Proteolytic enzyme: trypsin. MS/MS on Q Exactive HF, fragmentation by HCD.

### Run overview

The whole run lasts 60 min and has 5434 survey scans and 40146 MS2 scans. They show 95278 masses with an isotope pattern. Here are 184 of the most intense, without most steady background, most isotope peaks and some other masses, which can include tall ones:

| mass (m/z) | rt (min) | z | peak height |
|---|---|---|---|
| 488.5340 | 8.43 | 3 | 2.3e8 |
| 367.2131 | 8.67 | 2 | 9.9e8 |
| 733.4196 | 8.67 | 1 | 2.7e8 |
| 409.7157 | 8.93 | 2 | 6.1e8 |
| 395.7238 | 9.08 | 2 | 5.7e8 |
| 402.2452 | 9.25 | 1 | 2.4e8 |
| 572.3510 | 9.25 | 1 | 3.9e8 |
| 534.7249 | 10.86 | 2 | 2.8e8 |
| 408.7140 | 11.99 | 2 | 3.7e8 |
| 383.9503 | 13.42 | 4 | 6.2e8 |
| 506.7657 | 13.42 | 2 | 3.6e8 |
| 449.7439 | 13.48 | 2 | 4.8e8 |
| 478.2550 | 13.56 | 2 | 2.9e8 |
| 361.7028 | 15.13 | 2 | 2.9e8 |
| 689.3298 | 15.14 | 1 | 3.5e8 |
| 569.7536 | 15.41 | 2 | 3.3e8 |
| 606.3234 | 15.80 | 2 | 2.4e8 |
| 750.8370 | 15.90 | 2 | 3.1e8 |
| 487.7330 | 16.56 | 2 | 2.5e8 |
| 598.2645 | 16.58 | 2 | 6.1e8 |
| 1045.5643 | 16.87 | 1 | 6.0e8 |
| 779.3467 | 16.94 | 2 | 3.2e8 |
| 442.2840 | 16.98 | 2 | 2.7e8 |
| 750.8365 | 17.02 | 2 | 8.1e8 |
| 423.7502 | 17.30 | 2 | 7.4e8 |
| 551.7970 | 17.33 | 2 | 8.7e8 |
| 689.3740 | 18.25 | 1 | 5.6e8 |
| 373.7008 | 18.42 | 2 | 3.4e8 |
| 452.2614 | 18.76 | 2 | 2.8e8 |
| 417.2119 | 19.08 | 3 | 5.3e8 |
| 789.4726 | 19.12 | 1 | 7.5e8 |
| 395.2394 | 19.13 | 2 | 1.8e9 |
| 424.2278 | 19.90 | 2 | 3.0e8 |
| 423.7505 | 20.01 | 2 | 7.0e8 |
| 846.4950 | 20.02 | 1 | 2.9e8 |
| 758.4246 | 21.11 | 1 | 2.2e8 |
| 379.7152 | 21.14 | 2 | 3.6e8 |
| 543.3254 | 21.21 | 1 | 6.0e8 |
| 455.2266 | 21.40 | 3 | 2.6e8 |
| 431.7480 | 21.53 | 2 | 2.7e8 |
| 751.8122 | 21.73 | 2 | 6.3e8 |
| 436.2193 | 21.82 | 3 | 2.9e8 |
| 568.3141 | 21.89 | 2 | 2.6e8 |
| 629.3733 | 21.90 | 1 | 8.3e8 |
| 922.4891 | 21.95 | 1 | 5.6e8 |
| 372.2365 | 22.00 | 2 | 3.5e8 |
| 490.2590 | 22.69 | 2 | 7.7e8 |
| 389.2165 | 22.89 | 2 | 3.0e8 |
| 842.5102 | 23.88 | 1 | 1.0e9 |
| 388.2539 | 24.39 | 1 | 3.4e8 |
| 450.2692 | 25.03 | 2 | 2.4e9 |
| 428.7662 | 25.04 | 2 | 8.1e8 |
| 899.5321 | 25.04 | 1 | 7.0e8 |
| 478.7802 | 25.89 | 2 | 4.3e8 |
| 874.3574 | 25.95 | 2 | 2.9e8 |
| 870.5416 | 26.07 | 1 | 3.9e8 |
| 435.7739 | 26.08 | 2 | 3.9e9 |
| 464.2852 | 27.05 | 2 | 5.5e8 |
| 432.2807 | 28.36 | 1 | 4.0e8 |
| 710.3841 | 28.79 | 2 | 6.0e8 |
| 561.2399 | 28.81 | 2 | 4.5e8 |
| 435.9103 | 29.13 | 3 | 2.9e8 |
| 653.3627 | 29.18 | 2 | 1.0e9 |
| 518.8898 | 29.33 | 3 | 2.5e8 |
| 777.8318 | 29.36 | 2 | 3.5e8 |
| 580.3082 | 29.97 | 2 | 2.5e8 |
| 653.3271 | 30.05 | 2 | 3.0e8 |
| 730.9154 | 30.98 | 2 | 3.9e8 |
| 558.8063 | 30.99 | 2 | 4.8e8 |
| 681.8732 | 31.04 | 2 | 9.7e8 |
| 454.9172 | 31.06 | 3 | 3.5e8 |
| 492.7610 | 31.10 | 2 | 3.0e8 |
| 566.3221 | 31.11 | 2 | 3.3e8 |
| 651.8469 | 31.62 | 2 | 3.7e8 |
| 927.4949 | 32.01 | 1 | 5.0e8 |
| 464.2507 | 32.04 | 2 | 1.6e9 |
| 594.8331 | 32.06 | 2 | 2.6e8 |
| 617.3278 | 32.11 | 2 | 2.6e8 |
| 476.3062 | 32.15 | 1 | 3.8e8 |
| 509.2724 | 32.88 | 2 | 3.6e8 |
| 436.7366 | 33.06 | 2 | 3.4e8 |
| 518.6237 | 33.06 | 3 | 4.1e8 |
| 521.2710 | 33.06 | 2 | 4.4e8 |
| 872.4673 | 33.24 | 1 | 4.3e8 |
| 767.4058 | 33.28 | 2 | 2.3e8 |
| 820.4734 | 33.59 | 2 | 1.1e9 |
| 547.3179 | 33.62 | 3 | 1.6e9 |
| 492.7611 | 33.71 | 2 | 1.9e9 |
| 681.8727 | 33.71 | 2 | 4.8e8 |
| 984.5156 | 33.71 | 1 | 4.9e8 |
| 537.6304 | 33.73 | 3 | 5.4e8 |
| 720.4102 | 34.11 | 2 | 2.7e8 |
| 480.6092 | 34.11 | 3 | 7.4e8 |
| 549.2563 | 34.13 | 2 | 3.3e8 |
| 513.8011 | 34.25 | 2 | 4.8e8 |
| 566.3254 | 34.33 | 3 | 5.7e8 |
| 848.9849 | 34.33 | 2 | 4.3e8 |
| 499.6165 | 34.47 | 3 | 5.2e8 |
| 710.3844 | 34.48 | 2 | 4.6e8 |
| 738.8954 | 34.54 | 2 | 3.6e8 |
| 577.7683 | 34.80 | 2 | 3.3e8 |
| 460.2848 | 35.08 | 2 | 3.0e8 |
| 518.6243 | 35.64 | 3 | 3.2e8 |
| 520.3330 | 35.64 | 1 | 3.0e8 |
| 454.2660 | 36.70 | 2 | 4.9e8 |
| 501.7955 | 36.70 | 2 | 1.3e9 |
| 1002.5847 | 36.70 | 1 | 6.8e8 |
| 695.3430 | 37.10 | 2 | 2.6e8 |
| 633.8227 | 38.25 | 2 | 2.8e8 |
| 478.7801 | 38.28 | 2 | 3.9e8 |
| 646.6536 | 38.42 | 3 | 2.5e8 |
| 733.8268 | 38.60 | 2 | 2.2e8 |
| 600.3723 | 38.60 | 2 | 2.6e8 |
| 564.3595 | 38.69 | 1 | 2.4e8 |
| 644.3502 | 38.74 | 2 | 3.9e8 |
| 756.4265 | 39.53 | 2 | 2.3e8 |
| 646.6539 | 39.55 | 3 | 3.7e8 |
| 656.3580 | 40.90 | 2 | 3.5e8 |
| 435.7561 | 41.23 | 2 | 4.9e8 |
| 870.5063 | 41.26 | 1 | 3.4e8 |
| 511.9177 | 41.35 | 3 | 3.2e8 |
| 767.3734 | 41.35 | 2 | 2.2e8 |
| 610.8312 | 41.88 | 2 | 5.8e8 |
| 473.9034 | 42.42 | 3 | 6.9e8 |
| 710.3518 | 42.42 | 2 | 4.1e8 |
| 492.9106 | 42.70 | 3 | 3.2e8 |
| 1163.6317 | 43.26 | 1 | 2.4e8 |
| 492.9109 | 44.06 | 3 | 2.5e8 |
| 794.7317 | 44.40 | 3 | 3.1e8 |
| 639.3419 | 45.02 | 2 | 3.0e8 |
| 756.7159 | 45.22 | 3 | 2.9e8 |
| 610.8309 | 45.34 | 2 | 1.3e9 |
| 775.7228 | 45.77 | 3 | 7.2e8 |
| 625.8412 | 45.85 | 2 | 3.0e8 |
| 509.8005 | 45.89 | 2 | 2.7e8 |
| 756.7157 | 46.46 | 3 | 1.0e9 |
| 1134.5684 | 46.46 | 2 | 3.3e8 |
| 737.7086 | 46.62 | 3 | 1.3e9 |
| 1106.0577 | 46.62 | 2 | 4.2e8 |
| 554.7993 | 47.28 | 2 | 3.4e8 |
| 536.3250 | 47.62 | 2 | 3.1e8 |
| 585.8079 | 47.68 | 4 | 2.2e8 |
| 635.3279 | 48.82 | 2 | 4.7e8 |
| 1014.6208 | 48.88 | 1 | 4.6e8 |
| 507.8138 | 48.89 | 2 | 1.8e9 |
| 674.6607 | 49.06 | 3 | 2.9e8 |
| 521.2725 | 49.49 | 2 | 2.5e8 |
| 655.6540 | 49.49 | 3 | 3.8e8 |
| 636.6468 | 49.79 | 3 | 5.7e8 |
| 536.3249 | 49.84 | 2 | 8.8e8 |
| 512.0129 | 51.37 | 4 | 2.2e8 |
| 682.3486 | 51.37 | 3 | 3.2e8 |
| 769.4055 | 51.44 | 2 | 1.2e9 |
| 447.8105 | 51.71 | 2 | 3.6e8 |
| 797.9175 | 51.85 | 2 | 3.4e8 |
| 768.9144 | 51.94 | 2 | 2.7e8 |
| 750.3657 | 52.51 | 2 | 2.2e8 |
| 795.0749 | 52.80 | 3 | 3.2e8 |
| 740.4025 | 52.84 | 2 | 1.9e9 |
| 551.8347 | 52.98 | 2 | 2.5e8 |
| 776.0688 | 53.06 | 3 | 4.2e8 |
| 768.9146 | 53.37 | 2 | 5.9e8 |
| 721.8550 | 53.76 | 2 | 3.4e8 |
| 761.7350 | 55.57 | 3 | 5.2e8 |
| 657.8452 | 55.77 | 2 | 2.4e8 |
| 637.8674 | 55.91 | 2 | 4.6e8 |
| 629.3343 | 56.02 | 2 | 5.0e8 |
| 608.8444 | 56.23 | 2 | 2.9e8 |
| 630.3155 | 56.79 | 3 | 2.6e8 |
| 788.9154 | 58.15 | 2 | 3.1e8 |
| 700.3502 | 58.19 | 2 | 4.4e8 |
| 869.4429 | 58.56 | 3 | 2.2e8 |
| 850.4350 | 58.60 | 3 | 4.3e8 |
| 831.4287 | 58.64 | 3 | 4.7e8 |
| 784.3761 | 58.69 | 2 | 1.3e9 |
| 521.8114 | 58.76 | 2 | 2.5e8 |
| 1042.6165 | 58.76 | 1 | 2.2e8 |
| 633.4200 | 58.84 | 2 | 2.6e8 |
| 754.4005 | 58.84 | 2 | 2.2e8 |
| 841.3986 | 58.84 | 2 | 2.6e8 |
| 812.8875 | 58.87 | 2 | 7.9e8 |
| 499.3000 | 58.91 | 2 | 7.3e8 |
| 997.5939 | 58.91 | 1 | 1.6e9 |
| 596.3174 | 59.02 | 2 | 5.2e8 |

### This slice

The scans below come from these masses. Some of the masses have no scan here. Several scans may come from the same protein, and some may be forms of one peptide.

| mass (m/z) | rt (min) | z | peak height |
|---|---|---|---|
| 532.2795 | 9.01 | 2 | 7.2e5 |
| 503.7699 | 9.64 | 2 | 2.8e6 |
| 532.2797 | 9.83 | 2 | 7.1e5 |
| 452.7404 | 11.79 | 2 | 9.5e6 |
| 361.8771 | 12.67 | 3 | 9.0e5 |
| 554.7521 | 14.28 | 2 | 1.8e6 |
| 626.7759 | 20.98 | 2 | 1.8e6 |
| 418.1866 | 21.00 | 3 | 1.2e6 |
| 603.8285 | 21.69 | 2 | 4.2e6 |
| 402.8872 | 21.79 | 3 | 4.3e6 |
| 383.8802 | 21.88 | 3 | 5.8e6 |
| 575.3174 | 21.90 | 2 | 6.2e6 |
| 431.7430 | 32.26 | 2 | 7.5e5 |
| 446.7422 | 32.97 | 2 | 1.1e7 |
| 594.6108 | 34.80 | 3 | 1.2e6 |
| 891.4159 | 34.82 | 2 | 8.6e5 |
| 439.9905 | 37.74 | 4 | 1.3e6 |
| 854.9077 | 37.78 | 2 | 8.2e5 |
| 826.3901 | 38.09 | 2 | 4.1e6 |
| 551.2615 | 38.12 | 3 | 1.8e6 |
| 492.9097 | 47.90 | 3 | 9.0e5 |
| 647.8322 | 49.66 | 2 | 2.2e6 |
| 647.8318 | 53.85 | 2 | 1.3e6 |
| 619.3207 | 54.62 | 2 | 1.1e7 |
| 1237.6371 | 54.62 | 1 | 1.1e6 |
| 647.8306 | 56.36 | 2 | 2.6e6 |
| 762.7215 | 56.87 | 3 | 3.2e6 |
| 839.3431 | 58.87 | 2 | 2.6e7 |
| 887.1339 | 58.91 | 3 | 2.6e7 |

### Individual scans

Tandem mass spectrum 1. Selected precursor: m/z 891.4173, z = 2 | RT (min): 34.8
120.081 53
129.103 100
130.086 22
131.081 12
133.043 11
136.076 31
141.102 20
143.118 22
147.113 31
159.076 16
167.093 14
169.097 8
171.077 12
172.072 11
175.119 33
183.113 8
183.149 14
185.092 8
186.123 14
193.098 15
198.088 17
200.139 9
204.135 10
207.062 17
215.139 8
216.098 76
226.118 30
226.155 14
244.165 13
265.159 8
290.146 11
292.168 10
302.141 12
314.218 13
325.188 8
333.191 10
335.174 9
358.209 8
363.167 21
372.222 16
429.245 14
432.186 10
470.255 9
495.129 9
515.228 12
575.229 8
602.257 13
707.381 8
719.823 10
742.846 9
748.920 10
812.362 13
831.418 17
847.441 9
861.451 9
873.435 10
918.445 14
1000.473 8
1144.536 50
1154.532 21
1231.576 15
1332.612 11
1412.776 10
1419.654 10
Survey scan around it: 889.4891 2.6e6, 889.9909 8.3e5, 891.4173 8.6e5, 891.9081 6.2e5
Candidate sequences:
#1 [+57.0215]-TGFSTSPESPYTHWK | 90%
What each peak is: 120.081 (immonium F), 129.103 (y1-H2O), 130.086 (y1-NH3), 131.081 (a1), 136.076 (immonium Y), 147.113 (y1), 159.076 (b1), 185.092 (internal-SP), 198.088 (b2-H2O), 216.098 (b2), 333.191 (y2), 335.174 (a3), 363.167 (b3), 432.186 (b4-H2O), 470.255 (y3), 812.362 (y14++), 831.418 (y6), 918.445 (y7), 1144.536 (y9), 1231.576 (y10), 1332.612 (y11), 1419.654 (y12)

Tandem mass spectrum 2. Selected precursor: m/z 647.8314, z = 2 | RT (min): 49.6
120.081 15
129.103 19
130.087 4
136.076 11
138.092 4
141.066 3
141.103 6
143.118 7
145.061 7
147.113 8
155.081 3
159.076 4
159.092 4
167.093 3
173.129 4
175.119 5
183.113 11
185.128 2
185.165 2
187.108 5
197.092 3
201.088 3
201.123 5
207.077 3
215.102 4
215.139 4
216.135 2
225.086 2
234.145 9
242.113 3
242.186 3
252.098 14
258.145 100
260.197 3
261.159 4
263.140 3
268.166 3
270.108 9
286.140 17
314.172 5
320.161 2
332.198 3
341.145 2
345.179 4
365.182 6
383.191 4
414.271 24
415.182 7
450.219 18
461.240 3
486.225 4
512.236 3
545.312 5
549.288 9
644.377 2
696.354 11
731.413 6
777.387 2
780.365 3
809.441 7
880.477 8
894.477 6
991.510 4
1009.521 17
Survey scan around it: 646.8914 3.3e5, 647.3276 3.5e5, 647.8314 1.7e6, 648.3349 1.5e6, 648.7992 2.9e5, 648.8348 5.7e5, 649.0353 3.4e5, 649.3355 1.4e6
Candidate sequences:
#1 D[+57.0215]IEALFVSESK | 40%
#2 [+57.0215]-DIEALFVSESK | 30%
What each peak is for the leading candidate: 120.081 (immonium F), 129.103 (y1-H2O), 130.087 (y1-NH3), 145.061 (a1), 147.113 (y1), 185.128 (internal-AL), 187.108 (internal-VS), 201.088 (internal-EA), 216.135 (y2-H2O), 234.145 (y2), 258.145 (a2), 261.159 (internal-LF), 286.140 (b2), 314.172 (internal-IEA), 332.198 (internal-ALF), 345.179 (y3-H2O), 415.182 (b3), 450.219 (y4), 461.240 (internal-EALF), 549.288 (y5), 696.354 (y6), 809.441 (y7), 880.477 (y8), 991.510 (y9-H2O), 1009.521 (y9)

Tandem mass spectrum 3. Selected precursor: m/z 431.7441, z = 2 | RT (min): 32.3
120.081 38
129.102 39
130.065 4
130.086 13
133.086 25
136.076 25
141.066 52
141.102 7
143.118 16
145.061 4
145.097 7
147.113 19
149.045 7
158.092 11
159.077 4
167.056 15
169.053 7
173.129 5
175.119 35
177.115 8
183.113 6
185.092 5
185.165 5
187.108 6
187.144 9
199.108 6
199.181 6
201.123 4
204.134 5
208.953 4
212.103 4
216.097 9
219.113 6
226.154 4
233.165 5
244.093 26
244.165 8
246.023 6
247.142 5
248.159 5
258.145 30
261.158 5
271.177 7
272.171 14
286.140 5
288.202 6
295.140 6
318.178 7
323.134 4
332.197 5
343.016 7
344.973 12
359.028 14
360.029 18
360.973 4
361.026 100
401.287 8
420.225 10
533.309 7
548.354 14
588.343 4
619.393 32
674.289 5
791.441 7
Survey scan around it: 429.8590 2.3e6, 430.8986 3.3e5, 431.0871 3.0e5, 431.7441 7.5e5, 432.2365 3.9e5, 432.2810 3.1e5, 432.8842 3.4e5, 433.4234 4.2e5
Candidate sequences:
#1 AD[+57.0215]AFIIR | 85%
#2 [+57.0215]-ADAFIIR | 5%
What each peak is for the leading candidate: 120.081 (immonium F), 158.092 (y1-NH3), 175.119 (y1), 216.097 (a2), 244.093 (b2), 271.177 (y2-NH3), 288.202 (y2), 332.197 (internal-AFI), 401.287 (y3), 548.354 (y4), 619.393 (y5), 791.441 (y6)

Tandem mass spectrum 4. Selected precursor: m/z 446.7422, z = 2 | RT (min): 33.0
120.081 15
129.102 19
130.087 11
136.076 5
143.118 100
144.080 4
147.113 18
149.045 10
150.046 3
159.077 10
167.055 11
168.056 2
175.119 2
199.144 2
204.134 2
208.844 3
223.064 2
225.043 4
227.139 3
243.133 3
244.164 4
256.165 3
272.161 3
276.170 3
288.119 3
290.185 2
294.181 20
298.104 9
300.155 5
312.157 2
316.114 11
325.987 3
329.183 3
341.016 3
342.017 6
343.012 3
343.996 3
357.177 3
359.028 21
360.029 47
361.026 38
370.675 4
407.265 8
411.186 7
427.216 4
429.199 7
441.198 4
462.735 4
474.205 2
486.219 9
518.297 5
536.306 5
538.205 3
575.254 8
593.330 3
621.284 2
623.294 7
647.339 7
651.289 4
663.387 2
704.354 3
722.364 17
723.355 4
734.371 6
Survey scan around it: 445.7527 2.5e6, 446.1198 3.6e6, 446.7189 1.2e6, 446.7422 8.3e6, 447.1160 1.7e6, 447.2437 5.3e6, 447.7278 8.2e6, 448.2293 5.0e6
Candidate sequences:
#1 [+57.0215]-EIGEIFK | 70%
#2 E[+57.0215]IGEIFK | 5%
What each peak is for the leading candidate: 120.081 (immonium F), 129.102 (y1-H2O), 130.087 (y1-NH3), 147.113 (y1), 159.077 (a1), 272.161 (a2), 276.170 (y2-H2O), 294.181 (y2), 300.155 (b2), 329.183 (a3), 357.177 (b3), 407.265 (y3), 486.219 (b4), 518.297 (y4-H2O), 536.306 (y4), 593.330 (y5)

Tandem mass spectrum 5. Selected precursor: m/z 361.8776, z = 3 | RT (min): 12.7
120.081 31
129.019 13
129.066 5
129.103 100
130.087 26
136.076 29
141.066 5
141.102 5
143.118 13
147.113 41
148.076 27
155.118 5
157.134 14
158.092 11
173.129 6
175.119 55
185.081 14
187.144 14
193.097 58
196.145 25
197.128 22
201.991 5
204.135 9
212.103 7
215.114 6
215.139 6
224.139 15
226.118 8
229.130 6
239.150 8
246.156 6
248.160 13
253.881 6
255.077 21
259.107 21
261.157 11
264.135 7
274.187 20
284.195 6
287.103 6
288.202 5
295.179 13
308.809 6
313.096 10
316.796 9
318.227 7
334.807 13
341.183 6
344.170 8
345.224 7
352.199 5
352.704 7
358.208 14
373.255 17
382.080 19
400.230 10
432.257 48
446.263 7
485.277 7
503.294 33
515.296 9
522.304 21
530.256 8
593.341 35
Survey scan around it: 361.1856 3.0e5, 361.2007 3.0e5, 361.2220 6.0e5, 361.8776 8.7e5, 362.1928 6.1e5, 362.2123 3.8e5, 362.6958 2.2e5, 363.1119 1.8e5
Candidate sequences:
#1 QLALKD[+57.0215]PNK | 40%
What each peak is: 129.103 (y1-H2O), 130.087 (y1-NH3), 147.113 (y1), 224.139 (b2-H2O), 261.157 (y2), 295.179 (b3-H2O), 341.183 (y3-NH3), 358.208 (y3), 530.256 (y4)

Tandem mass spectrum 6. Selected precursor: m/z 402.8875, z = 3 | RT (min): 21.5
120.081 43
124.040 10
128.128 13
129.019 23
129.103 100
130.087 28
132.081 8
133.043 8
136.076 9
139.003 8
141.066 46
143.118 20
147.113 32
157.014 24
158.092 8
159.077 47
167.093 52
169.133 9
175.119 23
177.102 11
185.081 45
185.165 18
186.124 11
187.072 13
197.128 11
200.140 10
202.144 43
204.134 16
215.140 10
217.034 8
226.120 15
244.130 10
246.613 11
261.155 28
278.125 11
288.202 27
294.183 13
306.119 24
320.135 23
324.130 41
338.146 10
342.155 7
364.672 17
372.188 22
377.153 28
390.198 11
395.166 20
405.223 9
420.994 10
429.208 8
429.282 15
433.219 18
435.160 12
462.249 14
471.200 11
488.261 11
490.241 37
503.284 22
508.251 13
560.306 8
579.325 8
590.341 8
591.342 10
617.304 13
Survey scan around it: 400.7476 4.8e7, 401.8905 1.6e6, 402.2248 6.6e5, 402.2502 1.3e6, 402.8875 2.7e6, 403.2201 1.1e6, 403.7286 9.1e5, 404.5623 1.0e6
Candidate sequences:
#1 [+57.0215]-EAHLPVIENK | 55%
#2 EAH[+57.0215]LPVIENK | 20%
#3 E[+57.0215]AHLPVIENK | 10%
What each peak is for the leading candidate: 129.103 (y1-H2O), 130.087 (y1-NH3), 147.113 (y1), 159.077 (a1), 187.072 (b1), 244.130 (y2-NH3), 261.155 (y2), 372.188 (y3-H2O), 377.153 (b3-H2O), 390.198 (y3), 395.166 (b3), 490.241 (b4-H2O), 503.284 (y4), 508.251 (b4)

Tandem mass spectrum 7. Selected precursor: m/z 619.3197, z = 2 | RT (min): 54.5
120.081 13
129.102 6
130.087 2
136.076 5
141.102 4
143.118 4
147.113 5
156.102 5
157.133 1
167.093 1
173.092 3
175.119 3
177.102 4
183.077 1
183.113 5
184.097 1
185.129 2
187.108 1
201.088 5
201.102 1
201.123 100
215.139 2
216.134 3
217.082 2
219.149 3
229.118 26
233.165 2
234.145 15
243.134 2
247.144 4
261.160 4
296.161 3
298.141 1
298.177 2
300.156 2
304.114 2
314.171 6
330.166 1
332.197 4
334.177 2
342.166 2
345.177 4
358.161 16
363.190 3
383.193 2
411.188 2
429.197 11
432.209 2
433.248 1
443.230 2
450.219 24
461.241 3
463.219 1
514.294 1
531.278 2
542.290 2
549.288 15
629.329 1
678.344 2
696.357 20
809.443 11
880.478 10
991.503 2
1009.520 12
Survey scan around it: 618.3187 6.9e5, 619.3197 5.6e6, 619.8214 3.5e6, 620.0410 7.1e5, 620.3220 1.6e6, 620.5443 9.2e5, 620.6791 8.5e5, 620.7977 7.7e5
Candidate sequences:
#1 DIEALFVSESK | 99%
What each peak is: 120.081 (immonium F), 129.102 (y1-H2O), 130.087 (y1-NH3), 147.113 (y1), 157.133 (internal-AL-CO), 173.092 (internal-EA-CO), 183.077 (internal-EA-H2O), 185.129 (internal-AL), 187.108 (internal-VS), 201.088 (internal-EA), 201.123 (a2), 215.139 (internal-IE-CO), 216.134 (y2-H2O), 217.082 (internal-SE), 219.149 (internal-FV-CO), 229.118 (b2), 233.165 (internal-LF-CO), 234.145 (y2), 243.134 (internal-IE), 247.144 (internal-FV), 261.160 (internal-LF), 296.161 (internal-IEA-H2O), 304.114 (internal-SES), 314.171 (internal-IEA), 330.166 (a3), 332.197 (internal-ALF), 334.177 (internal-FVS), 345.177 (y3-H2O), 358.161 (b3), 363.190 (y3), 411.188 (b4-H2O), 429.197 (b4), 432.209 (y4-H2O), 450.219 (y4), 461.241 (internal-EALF), 463.219 (internal-FVSE), 531.278 (y5-H2O), 549.288 (y5), 678.344 (y6-H2O), 696.357 (y6), 809.443 (y7), 880.478 (y8), 991.503 (y9-H2O), 1009.520 (y9)

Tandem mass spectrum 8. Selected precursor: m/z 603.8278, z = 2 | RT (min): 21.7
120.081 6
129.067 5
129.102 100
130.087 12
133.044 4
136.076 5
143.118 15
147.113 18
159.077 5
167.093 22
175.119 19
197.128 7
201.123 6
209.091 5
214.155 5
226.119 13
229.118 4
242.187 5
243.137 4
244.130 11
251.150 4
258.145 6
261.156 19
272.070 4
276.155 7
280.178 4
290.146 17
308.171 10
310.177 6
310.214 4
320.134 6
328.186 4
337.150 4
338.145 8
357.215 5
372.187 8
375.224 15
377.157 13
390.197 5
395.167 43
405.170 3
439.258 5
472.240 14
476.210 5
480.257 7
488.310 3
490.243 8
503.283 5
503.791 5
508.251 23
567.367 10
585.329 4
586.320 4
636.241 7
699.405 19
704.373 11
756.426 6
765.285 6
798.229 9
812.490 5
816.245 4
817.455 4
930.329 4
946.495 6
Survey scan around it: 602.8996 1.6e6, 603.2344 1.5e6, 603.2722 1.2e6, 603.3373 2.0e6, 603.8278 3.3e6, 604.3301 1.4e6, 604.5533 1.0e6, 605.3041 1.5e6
Candidate sequences:
#1 EAH[+57.0215]LPVIENK | 70%
What each peak is: 129.102 (y1-H2O), 130.087 (y1-NH3), 147.113 (y1), 244.130 (y2-NH3), 261.156 (y2), 310.214 (internal-LPV), 372.187 (y3-H2O), 377.157 (b3-H2O), 390.197 (y3), 395.167 (b3), 439.258 (internal-PVIE), 480.257 (a4), 490.243 (b4-H2O), 503.283 (y4), 503.791 (y8++), 508.251 (b4), 585.329 (y5-NH3), 699.405 (y6), 704.373 (b6), 812.490 (y7), 817.455 (b7), 946.495 (b8)

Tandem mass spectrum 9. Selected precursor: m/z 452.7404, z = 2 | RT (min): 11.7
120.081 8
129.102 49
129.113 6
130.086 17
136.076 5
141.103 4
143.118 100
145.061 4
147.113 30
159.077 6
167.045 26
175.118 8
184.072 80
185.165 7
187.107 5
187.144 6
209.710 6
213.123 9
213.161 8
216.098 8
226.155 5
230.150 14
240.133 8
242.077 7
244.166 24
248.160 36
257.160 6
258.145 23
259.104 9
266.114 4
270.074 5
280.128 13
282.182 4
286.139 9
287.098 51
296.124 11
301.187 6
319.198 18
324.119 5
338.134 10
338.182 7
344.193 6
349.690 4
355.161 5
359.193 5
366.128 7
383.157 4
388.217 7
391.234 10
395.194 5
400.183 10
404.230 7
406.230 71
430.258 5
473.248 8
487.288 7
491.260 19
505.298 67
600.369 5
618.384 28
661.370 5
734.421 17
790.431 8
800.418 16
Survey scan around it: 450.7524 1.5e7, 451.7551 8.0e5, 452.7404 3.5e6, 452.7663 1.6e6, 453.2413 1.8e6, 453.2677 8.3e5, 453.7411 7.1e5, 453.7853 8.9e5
Candidate sequences:
#1 ND[+57.0215]LVSATK | 70%
#2 [+57.0215]-NDLVSATK | 20%
What each peak is for the leading candidate: 129.102 (y1-H2O), 130.086 (y1-NH3), 147.113 (y1), 230.150 (y2-H2O), 240.133 (internal-VSA-H2O), 248.160 (y2), 258.145 (internal-VSA), 259.104 (a2), 270.074 (b2-NH3), 287.098 (b2), 301.187 (y3-H2O), 319.198 (y3), 359.193 (internal-VSAT), 383.157 (b3-NH3), 388.217 (y4-H2O), 400.183 (b3), 406.230 (y4), 487.288 (y5-H2O), 505.298 (y5), 600.369 (y6-H2O), 618.384 (y6), 790.431 (y7)

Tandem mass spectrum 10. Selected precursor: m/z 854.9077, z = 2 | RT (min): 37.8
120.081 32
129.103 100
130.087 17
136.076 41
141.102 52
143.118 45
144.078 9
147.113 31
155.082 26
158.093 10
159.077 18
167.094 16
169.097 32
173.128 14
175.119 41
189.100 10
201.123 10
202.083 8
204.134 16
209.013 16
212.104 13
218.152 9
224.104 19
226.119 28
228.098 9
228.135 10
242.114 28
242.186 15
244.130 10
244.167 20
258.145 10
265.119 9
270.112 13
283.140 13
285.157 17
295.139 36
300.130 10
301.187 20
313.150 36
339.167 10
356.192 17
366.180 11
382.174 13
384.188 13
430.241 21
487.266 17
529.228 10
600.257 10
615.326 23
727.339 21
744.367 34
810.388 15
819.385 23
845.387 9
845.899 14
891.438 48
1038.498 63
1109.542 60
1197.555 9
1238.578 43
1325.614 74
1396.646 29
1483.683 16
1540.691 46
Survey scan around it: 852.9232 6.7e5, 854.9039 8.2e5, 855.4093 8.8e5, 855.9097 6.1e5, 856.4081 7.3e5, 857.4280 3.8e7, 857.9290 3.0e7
Candidate sequences: none found

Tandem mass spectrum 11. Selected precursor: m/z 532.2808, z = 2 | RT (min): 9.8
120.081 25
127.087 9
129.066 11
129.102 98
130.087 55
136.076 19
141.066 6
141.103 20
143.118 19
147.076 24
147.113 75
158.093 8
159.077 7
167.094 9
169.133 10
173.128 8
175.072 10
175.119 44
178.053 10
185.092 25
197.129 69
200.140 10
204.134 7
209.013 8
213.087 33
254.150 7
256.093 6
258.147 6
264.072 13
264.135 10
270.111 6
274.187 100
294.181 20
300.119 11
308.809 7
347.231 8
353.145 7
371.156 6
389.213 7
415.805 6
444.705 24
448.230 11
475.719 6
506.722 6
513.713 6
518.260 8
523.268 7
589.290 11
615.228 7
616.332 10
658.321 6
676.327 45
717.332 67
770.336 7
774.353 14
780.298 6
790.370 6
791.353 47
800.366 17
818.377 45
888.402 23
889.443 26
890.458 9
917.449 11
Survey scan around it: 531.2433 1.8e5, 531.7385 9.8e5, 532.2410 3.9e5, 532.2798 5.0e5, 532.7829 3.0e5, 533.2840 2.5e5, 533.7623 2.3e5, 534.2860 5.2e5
Candidate sequences:
#1 [+57.0215]-AYRPGDTVK | 75%
What each peak is: 129.066 (b1), 129.102 (y1-H2O), 130.087 (y1-NH3), 136.076 (immonium Y), 147.113 (y1), 264.135 (a2), 270.111 (internal-PGD), 347.231 (y3), 371.156 (internal-PGDT), 448.230 (b3), 616.332 (y6), 717.332 (b6), 800.366 (b7-H2O), 818.377 (b7), 917.449 (b8)

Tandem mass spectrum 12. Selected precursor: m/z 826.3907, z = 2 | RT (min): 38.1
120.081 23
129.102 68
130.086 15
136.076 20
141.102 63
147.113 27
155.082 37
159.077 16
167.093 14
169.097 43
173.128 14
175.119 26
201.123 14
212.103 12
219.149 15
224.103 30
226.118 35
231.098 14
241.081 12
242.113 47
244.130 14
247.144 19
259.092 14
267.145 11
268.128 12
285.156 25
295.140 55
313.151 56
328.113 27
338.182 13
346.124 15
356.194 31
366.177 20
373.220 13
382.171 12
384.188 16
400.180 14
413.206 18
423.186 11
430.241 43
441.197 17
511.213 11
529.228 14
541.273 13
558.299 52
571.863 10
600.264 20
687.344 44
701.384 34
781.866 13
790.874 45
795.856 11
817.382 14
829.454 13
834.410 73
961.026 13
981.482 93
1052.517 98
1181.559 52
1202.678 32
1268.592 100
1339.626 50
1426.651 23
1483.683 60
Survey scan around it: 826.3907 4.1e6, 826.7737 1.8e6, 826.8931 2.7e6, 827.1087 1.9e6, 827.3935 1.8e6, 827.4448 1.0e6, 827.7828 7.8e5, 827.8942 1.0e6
Candidate sequences:
#1 APGSASEAFFEQGPTR | 99%
What each peak is: 120.081 (immonium F), 141.102 (a2), 155.082 (internal-PG), 159.077 (internal-SA), 169.097 (b2), 175.119 (y1), 224.103 (internal-PGS-H2O), 226.118 (b3), 242.113 (internal-PGS), 285.156 (a4), 295.140 (b4-H2O), 313.151 (b4), 356.194 (y3-NH3), 366.177 (b5-H2O), 373.220 (y3), 384.188 (b5), 400.180 (internal-PGSAS), 430.241 (y4), 529.228 (internal-PGSASE), 541.273 (y5-NH3), 558.299 (y5), 600.264 (b7), 687.344 (y6), 781.866 (y15-H2O++), 790.874 (y15++), 817.382 (precursor-H2O++), 834.410 (y7), 981.482 (y8), 1052.517 (y9), 1181.559 (y10), 1268.592 (y11), 1339.626 (y12), 1426.651 (y13), 1483.683 (y14)

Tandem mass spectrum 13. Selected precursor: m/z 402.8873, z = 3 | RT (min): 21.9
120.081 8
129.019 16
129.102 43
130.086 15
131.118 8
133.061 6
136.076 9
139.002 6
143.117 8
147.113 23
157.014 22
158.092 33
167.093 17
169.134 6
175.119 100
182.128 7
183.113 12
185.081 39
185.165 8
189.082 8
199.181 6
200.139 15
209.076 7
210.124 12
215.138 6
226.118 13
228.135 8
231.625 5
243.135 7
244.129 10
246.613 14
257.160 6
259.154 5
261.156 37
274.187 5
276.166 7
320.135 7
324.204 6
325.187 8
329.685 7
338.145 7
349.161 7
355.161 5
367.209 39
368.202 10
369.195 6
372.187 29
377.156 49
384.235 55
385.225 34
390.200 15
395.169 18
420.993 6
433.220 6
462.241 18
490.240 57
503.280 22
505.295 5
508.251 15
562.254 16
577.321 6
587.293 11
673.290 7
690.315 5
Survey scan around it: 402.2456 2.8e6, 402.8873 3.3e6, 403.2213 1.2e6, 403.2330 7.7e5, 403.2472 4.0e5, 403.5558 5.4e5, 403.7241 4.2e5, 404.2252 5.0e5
Candidate sequences:
#1 EAH[+57.0215]LPVIENK | 30%
#2 [+57.0215]-EAHLPVIENK | 30%
#3 E[+57.0215]AHLPVIENK | 10%
What each peak is for the leading candidate: 129.102 (y1-H2O), 130.086 (y1-NH3), 147.113 (y1), 189.082 (b3-H2O++), 244.129 (y2-NH3), 261.156 (y2), 372.187 (y3-H2O), 377.156 (b3-H2O), 390.200 (y3), 395.169 (b3), 490.240 (b4-H2O), 503.280 (y4), 508.251 (b4), 587.293 (b5-H2O)

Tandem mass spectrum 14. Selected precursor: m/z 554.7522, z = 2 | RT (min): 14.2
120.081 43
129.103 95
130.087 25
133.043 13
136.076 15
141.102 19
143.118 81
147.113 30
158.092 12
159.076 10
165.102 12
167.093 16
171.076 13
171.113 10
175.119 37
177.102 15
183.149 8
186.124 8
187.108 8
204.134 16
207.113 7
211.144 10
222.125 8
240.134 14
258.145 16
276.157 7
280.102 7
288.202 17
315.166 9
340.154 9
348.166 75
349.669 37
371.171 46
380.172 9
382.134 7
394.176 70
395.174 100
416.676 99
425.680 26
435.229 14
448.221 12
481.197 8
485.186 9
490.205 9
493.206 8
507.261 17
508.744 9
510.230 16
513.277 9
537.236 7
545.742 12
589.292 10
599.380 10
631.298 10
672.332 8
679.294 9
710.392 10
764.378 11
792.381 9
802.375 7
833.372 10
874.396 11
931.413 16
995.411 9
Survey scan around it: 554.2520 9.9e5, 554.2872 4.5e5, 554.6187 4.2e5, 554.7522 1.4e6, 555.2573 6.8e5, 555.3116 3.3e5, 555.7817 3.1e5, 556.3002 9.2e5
Candidate sequences:
#1 LGSDM[+15.9949]ED[+57.0215]LR | 40%
#2 LGSDM[+15.9949]E[+57.0215]DLR | 30%
What each peak is for the leading candidate: 143.118 (a2), 158.092 (y1-NH3), 171.113 (b2), 175.119 (y1), 240.134 (b3-H2O), 258.145 (b3), 288.202 (y2), 545.742 (precursor-H2O++), 589.292 (y4), 672.332 (y5-CH4SO), 931.413 (y8-CH4SO), 995.411 (y8)

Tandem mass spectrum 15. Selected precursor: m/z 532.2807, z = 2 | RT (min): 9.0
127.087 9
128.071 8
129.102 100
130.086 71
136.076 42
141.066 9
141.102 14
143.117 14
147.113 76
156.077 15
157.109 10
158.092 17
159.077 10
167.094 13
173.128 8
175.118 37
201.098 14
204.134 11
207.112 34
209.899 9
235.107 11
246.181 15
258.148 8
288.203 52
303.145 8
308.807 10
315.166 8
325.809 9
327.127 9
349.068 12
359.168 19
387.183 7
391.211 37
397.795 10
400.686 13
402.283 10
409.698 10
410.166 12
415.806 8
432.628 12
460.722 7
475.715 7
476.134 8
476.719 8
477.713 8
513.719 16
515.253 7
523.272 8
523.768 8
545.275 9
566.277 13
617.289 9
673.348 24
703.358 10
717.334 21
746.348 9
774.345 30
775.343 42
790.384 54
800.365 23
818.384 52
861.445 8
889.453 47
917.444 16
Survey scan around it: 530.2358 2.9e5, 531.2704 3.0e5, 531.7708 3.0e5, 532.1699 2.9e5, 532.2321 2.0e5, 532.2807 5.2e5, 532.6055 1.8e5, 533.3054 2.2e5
Candidate sequences:
#1 AYRPGD[+57.0215]TVK | 75%
What each peak is: 129.102 (y1-H2O), 130.086 (y1-NH3), 136.076 (immonium Y), 147.113 (y1), 207.112 (a2), 235.107 (b2), 246.181 (y2), 327.127 (internal-PGD[+57.0215]), 359.168 (b6++), 391.211 (b3), 400.686 (b7-H2O++), 409.698 (b7++), 523.272 (precursor-H2O++), 523.768 (precursor-NH3++), 545.275 (b5), 673.348 (y6), 717.334 (b6), 790.384 (a7), 800.365 (b7-H2O), 818.384 (b7), 889.453 (a8), 917.444 (b8)

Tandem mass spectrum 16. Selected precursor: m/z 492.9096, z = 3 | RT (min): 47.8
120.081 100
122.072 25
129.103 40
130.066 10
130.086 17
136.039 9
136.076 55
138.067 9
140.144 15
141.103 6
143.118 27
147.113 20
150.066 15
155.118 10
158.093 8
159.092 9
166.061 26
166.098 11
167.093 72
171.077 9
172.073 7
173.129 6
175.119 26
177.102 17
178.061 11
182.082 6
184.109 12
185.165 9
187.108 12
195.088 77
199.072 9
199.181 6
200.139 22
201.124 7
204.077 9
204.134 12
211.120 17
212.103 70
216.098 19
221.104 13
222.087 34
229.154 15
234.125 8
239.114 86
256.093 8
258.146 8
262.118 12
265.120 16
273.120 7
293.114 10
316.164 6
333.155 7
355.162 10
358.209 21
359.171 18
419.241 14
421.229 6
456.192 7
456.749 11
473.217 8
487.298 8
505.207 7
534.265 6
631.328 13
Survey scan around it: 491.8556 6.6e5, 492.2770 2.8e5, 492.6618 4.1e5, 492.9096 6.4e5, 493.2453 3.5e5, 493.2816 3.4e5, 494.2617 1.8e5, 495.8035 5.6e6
Candidate sequences:
#1 [+57.0215]-FQDGVLEPDFPR | 70%
What each peak is: 120.081 (immonium F), 158.093 (y1-NH3), 175.119 (y1), 177.102 (a1), 316.164 (y5++), 333.155 (b2), 419.241 (y3), 505.207 (b4), 534.265 (y4), 631.328 (y5)

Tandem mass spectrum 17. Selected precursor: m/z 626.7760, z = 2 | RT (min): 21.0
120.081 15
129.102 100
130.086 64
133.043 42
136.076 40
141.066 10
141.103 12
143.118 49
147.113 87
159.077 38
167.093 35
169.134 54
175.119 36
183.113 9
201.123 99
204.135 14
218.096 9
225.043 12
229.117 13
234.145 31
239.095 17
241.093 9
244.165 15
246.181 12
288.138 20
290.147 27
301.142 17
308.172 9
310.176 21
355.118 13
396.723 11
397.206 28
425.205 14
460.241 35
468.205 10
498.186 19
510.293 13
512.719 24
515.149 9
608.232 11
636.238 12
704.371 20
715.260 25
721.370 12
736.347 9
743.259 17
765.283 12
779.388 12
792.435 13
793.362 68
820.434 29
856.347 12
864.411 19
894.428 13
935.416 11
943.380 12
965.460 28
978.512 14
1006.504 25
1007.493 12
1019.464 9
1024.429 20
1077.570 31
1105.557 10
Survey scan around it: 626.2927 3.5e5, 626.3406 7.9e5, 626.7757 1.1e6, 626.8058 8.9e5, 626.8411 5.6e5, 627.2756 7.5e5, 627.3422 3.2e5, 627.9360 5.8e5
Candidate sequences:
#1 DLC[+57.0215]C[+57.0215]H[+57.0215]LSYK | 90%
What each peak is: 129.102 (y1-H2O), 130.086 (y1-NH3), 133.043 (immonium C(cam)), 136.076 (immonium Y), 147.113 (y1), 201.123 (a2), 229.117 (b2), 310.176 (y2), 397.206 (y3), 468.205 (internal-C[+57.0215]H[+57.0215]L), 510.293 (y4), 512.719 (y7++), 515.149 (internal-C[+57.0215]C[+57.0215]H[+57.0215]), 704.371 (y5), 715.260 (a5), 743.259 (b5), 856.347 (b6), 864.411 (y6), 943.380 (b7), 1024.429 (y7)

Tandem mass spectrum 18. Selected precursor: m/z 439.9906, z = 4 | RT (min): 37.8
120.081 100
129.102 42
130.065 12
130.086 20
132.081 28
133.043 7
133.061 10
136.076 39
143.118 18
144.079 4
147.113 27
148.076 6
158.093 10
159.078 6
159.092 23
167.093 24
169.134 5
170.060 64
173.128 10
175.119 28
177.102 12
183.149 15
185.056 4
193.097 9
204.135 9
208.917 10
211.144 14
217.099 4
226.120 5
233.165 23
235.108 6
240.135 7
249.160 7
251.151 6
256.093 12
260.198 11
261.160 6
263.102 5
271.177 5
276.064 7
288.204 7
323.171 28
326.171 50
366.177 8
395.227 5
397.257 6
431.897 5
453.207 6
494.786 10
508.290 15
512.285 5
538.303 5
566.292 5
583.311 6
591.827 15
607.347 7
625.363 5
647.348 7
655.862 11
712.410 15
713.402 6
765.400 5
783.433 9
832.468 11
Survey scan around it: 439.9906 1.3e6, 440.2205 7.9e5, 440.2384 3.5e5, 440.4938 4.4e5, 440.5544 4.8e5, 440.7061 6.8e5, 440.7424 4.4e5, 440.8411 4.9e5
Candidate sequences:
#1 WFLQH[+57.0215]RPQVGYIR | 90%
What each peak is: 120.081 (immonium F), 136.076 (immonium Y), 158.093 (y1-NH3), 159.092 (immonium W), 175.119 (y1), 271.177 (y2-NH3), 288.204 (y2), 494.786 (y8++), 508.290 (y4), 583.311 (y9-NH3++), 591.827 (y9++), 607.347 (y5), 647.348 (y10-NH3++), 655.862 (y10++), 712.410 (y11++), 832.468 (y7)

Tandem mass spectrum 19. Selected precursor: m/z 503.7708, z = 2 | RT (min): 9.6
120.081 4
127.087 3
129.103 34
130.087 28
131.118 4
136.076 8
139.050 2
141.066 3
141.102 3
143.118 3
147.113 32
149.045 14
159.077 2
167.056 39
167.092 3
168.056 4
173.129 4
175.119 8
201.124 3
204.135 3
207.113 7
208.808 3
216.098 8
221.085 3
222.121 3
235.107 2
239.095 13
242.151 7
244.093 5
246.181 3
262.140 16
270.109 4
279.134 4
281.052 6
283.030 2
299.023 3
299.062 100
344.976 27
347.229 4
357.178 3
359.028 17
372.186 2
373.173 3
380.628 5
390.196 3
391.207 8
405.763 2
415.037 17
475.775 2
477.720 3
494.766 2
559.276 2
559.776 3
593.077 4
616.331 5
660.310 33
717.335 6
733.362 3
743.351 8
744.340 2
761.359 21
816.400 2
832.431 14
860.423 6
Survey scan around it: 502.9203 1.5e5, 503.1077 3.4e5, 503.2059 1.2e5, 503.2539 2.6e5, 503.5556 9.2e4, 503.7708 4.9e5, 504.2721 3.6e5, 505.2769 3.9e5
Candidate sequences:
#1 AYRPGDTVK | 95%
What each peak is: 129.103 (y1-H2O), 130.087 (y1-NH3), 136.076 (immonium Y), 147.113 (y1), 207.113 (a2), 235.107 (b2), 246.181 (y2), 270.109 (internal-PGD), 347.229 (y3), 373.173 (internal-GDTV), 391.207 (b3), 494.766 (precursor-H2O++), 616.331 (y6), 660.310 (b6), 733.362 (a7), 743.351 (b7-H2O), 761.359 (b7), 832.431 (a8), 860.423 (b8)

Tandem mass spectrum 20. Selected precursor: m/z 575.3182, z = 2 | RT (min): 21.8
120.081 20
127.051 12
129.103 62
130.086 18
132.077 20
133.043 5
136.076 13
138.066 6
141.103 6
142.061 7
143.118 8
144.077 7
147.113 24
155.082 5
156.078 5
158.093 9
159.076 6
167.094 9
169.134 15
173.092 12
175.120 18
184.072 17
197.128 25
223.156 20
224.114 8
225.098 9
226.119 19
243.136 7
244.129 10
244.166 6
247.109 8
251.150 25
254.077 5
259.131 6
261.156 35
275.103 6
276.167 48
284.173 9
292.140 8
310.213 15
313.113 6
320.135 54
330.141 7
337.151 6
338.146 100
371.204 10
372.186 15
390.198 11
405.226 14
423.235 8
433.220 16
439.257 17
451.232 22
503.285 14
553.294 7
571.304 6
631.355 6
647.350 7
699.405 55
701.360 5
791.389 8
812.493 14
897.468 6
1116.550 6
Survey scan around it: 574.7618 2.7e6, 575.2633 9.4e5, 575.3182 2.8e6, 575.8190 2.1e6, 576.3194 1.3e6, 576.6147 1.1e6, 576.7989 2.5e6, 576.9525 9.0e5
Candidate sequences:
#1 EAHLPVIENK | 99%
What each peak is: 129.103 (y1-H2O), 130.086 (y1-NH3), 147.113 (y1), 169.134 (internal-PV-CO), 173.092 (a2), 197.128 (internal-PV), 223.156 (internal-HL-CO), 243.136 (internal-IE), 244.129 (y2-NH3), 251.150 (internal-HL), 261.156 (y2), 310.213 (internal-LPV), 320.135 (b3-H2O), 338.146 (b3), 372.186 (y3-H2O), 390.198 (y3), 423.235 (a4), 433.220 (b4-H2O), 439.257 (internal-PVIE), 451.232 (b4), 503.285 (y4), 553.294 (internal-PVIEN), 647.350 (b6), 699.405 (y6), 812.493 (y7)

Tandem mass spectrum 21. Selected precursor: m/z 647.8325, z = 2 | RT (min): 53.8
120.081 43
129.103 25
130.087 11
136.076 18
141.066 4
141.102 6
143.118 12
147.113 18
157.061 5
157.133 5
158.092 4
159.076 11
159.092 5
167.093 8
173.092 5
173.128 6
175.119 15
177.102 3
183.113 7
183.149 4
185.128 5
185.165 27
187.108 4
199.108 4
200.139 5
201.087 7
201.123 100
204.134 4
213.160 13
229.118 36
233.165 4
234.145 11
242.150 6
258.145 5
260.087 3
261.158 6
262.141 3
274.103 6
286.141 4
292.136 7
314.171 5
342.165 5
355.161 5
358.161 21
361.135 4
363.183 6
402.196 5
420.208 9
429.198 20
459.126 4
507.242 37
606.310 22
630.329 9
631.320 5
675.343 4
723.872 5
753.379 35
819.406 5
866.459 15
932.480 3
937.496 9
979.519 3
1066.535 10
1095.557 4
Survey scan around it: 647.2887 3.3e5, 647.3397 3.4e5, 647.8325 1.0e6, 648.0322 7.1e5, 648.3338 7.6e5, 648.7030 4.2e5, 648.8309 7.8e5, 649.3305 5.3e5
Relative to scan 7, the neutral mass is about 57.03 Da heavier. The peaks in common include scan 7's b2, b3, b4, y1 and y2. Moved by the same mass: that scan's y3 to 420.208, y4 to 507.242, y5 to 606.310, y6 to 753.379, y7 to 866.459.
Candidate sequences:
#1 DIEALFVSE[+57.0215]SK | 75%
What each peak is: 120.081 (immonium F), 129.103 (y1-H2O), 130.087 (y1-NH3), 147.113 (y1), 157.133 (internal-AL-CO), 173.092 (internal-EA-CO), 185.128 (internal-AL), 187.108 (internal-VS), 201.087 (internal-EA), 201.123 (a2), 229.118 (b2), 233.165 (internal-LF-CO), 234.145 (y2), 261.158 (internal-LF), 274.103 (internal-SE[+57.0215]), 314.171 (internal-IEA), 358.161 (b3), 361.135 (internal-SE[+57.0215]S), 402.196 (y3-H2O), 420.208 (y3), 429.198 (b4), 507.242 (y4), 606.310 (y5), 753.379 (y6), 866.459 (y7), 937.496 (y8), 1066.535 (y9)

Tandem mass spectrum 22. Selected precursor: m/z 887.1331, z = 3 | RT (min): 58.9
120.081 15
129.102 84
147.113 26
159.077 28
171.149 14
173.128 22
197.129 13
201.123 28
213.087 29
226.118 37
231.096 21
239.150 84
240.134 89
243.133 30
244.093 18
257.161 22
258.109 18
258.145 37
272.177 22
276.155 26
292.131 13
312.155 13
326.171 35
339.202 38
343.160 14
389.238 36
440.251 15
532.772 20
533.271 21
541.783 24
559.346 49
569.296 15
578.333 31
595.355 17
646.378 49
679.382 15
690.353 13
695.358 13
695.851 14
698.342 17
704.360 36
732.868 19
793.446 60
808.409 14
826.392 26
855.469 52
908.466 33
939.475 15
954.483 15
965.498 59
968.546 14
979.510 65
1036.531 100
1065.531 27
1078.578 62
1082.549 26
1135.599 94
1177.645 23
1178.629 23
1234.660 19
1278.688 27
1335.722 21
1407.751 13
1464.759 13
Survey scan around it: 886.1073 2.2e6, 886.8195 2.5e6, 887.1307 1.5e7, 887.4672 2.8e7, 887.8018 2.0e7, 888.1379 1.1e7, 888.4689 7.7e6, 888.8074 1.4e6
Candidate sequences: unknown

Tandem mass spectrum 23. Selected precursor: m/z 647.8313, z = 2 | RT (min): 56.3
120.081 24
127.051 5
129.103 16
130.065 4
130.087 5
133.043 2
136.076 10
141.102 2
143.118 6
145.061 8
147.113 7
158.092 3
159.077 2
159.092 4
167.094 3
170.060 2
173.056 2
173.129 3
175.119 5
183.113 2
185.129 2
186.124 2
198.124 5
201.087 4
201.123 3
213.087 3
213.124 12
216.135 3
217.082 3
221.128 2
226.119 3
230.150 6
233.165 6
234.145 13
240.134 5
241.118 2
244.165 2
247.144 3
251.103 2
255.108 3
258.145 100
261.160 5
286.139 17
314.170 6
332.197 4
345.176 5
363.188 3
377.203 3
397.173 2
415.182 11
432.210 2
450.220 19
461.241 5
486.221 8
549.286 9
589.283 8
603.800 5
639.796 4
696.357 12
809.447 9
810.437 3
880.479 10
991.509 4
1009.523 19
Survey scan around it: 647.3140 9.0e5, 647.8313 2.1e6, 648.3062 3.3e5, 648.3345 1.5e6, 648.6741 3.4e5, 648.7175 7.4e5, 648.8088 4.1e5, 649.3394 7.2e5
Candidate sequences:
#1 D[+57.0215]IEALFVSESK | 45%
#2 [+57.0215]-DIEALFVSESK | 45%
What each peak is for the leading candidate: 120.081 (immonium F), 129.103 (y1-H2O), 130.087 (y1-NH3), 145.061 (a1), 147.113 (y1), 185.129 (internal-AL), 201.087 (internal-EA), 216.135 (y2-H2O), 217.082 (internal-SE), 233.165 (internal-LF-CO), 234.145 (y2), 247.144 (internal-FV), 258.145 (a2), 261.160 (internal-LF), 286.139 (b2), 314.170 (internal-IEA), 332.197 (internal-ALF), 345.176 (y3-H2O), 363.188 (y3), 397.173 (b3-H2O), 415.182 (b3), 432.210 (y4-H2O), 450.220 (y4), 461.241 (internal-EALF), 486.221 (b4), 549.286 (y5), 696.357 (y6), 809.447 (y7), 880.479 (y8), 991.509 (y9-H2O), 1009.523 (y9)

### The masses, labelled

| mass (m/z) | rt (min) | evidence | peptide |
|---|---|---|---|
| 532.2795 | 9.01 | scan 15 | AYRPGD[+57.0215]TVK (uncertain) |
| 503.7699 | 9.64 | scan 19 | AYRPGDTVK |
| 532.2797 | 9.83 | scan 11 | [+57.0215]-AYRPGDTVK (uncertain) |
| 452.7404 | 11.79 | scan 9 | ND[+57.0215]LVSATK (site uncertain) |
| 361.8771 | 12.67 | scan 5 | QLALKD[+57.0215]PNK (only a guess) |
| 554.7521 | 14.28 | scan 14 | LGSDM[+15.9949]ED[+57.0215]LR (only a guess) |
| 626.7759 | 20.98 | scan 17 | DLC[+57.0215]C[+57.0215]H[+57.0215]LSYK |
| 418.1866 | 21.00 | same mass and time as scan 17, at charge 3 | DLC[+57.0215]C[+57.0215]H[+57.0215]LSYK |
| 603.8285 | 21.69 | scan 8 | EAH[+57.0215]LPVIENK (uncertain) |
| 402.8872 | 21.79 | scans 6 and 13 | [+57.0215]-EAHLPVIENK (site uncertain) |
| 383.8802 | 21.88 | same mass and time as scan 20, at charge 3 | EAHLPVIENK |
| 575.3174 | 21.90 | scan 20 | EAHLPVIENK |
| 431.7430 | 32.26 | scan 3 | AD[+57.0215]AFIIR (site uncertain) |
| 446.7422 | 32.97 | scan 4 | [+57.0215]-EIGEIFK (uncertain) |
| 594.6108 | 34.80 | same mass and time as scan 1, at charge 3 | [+57.0215]-TGFSTSPESPYTHWK |
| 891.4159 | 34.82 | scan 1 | [+57.0215]-TGFSTSPESPYTHWK |
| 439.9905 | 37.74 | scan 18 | WFLQH[+57.0215]RPQVGYIR |
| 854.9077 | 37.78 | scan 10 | unknown |
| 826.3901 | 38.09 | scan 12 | APGSASEAFFEQGPTR |
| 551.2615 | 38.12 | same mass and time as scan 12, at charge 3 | APGSASEAFFEQGPTR |
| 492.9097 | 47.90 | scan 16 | [+57.0215]-FQDGVLEPDFPR (uncertain) |
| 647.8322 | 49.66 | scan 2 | D[+57.0215]IEALFVSESK (only a guess) |
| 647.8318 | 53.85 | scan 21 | DIEALFVSE[+57.0215]SK (uncertain) |
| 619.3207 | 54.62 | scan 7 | DIEALFVSESK |
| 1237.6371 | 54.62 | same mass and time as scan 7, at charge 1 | DIEALFVSESK |
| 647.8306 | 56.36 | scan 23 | D[+57.0215]IEALFVSESK (site uncertain) |
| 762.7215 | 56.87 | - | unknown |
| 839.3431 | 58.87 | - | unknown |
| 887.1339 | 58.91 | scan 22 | unknown |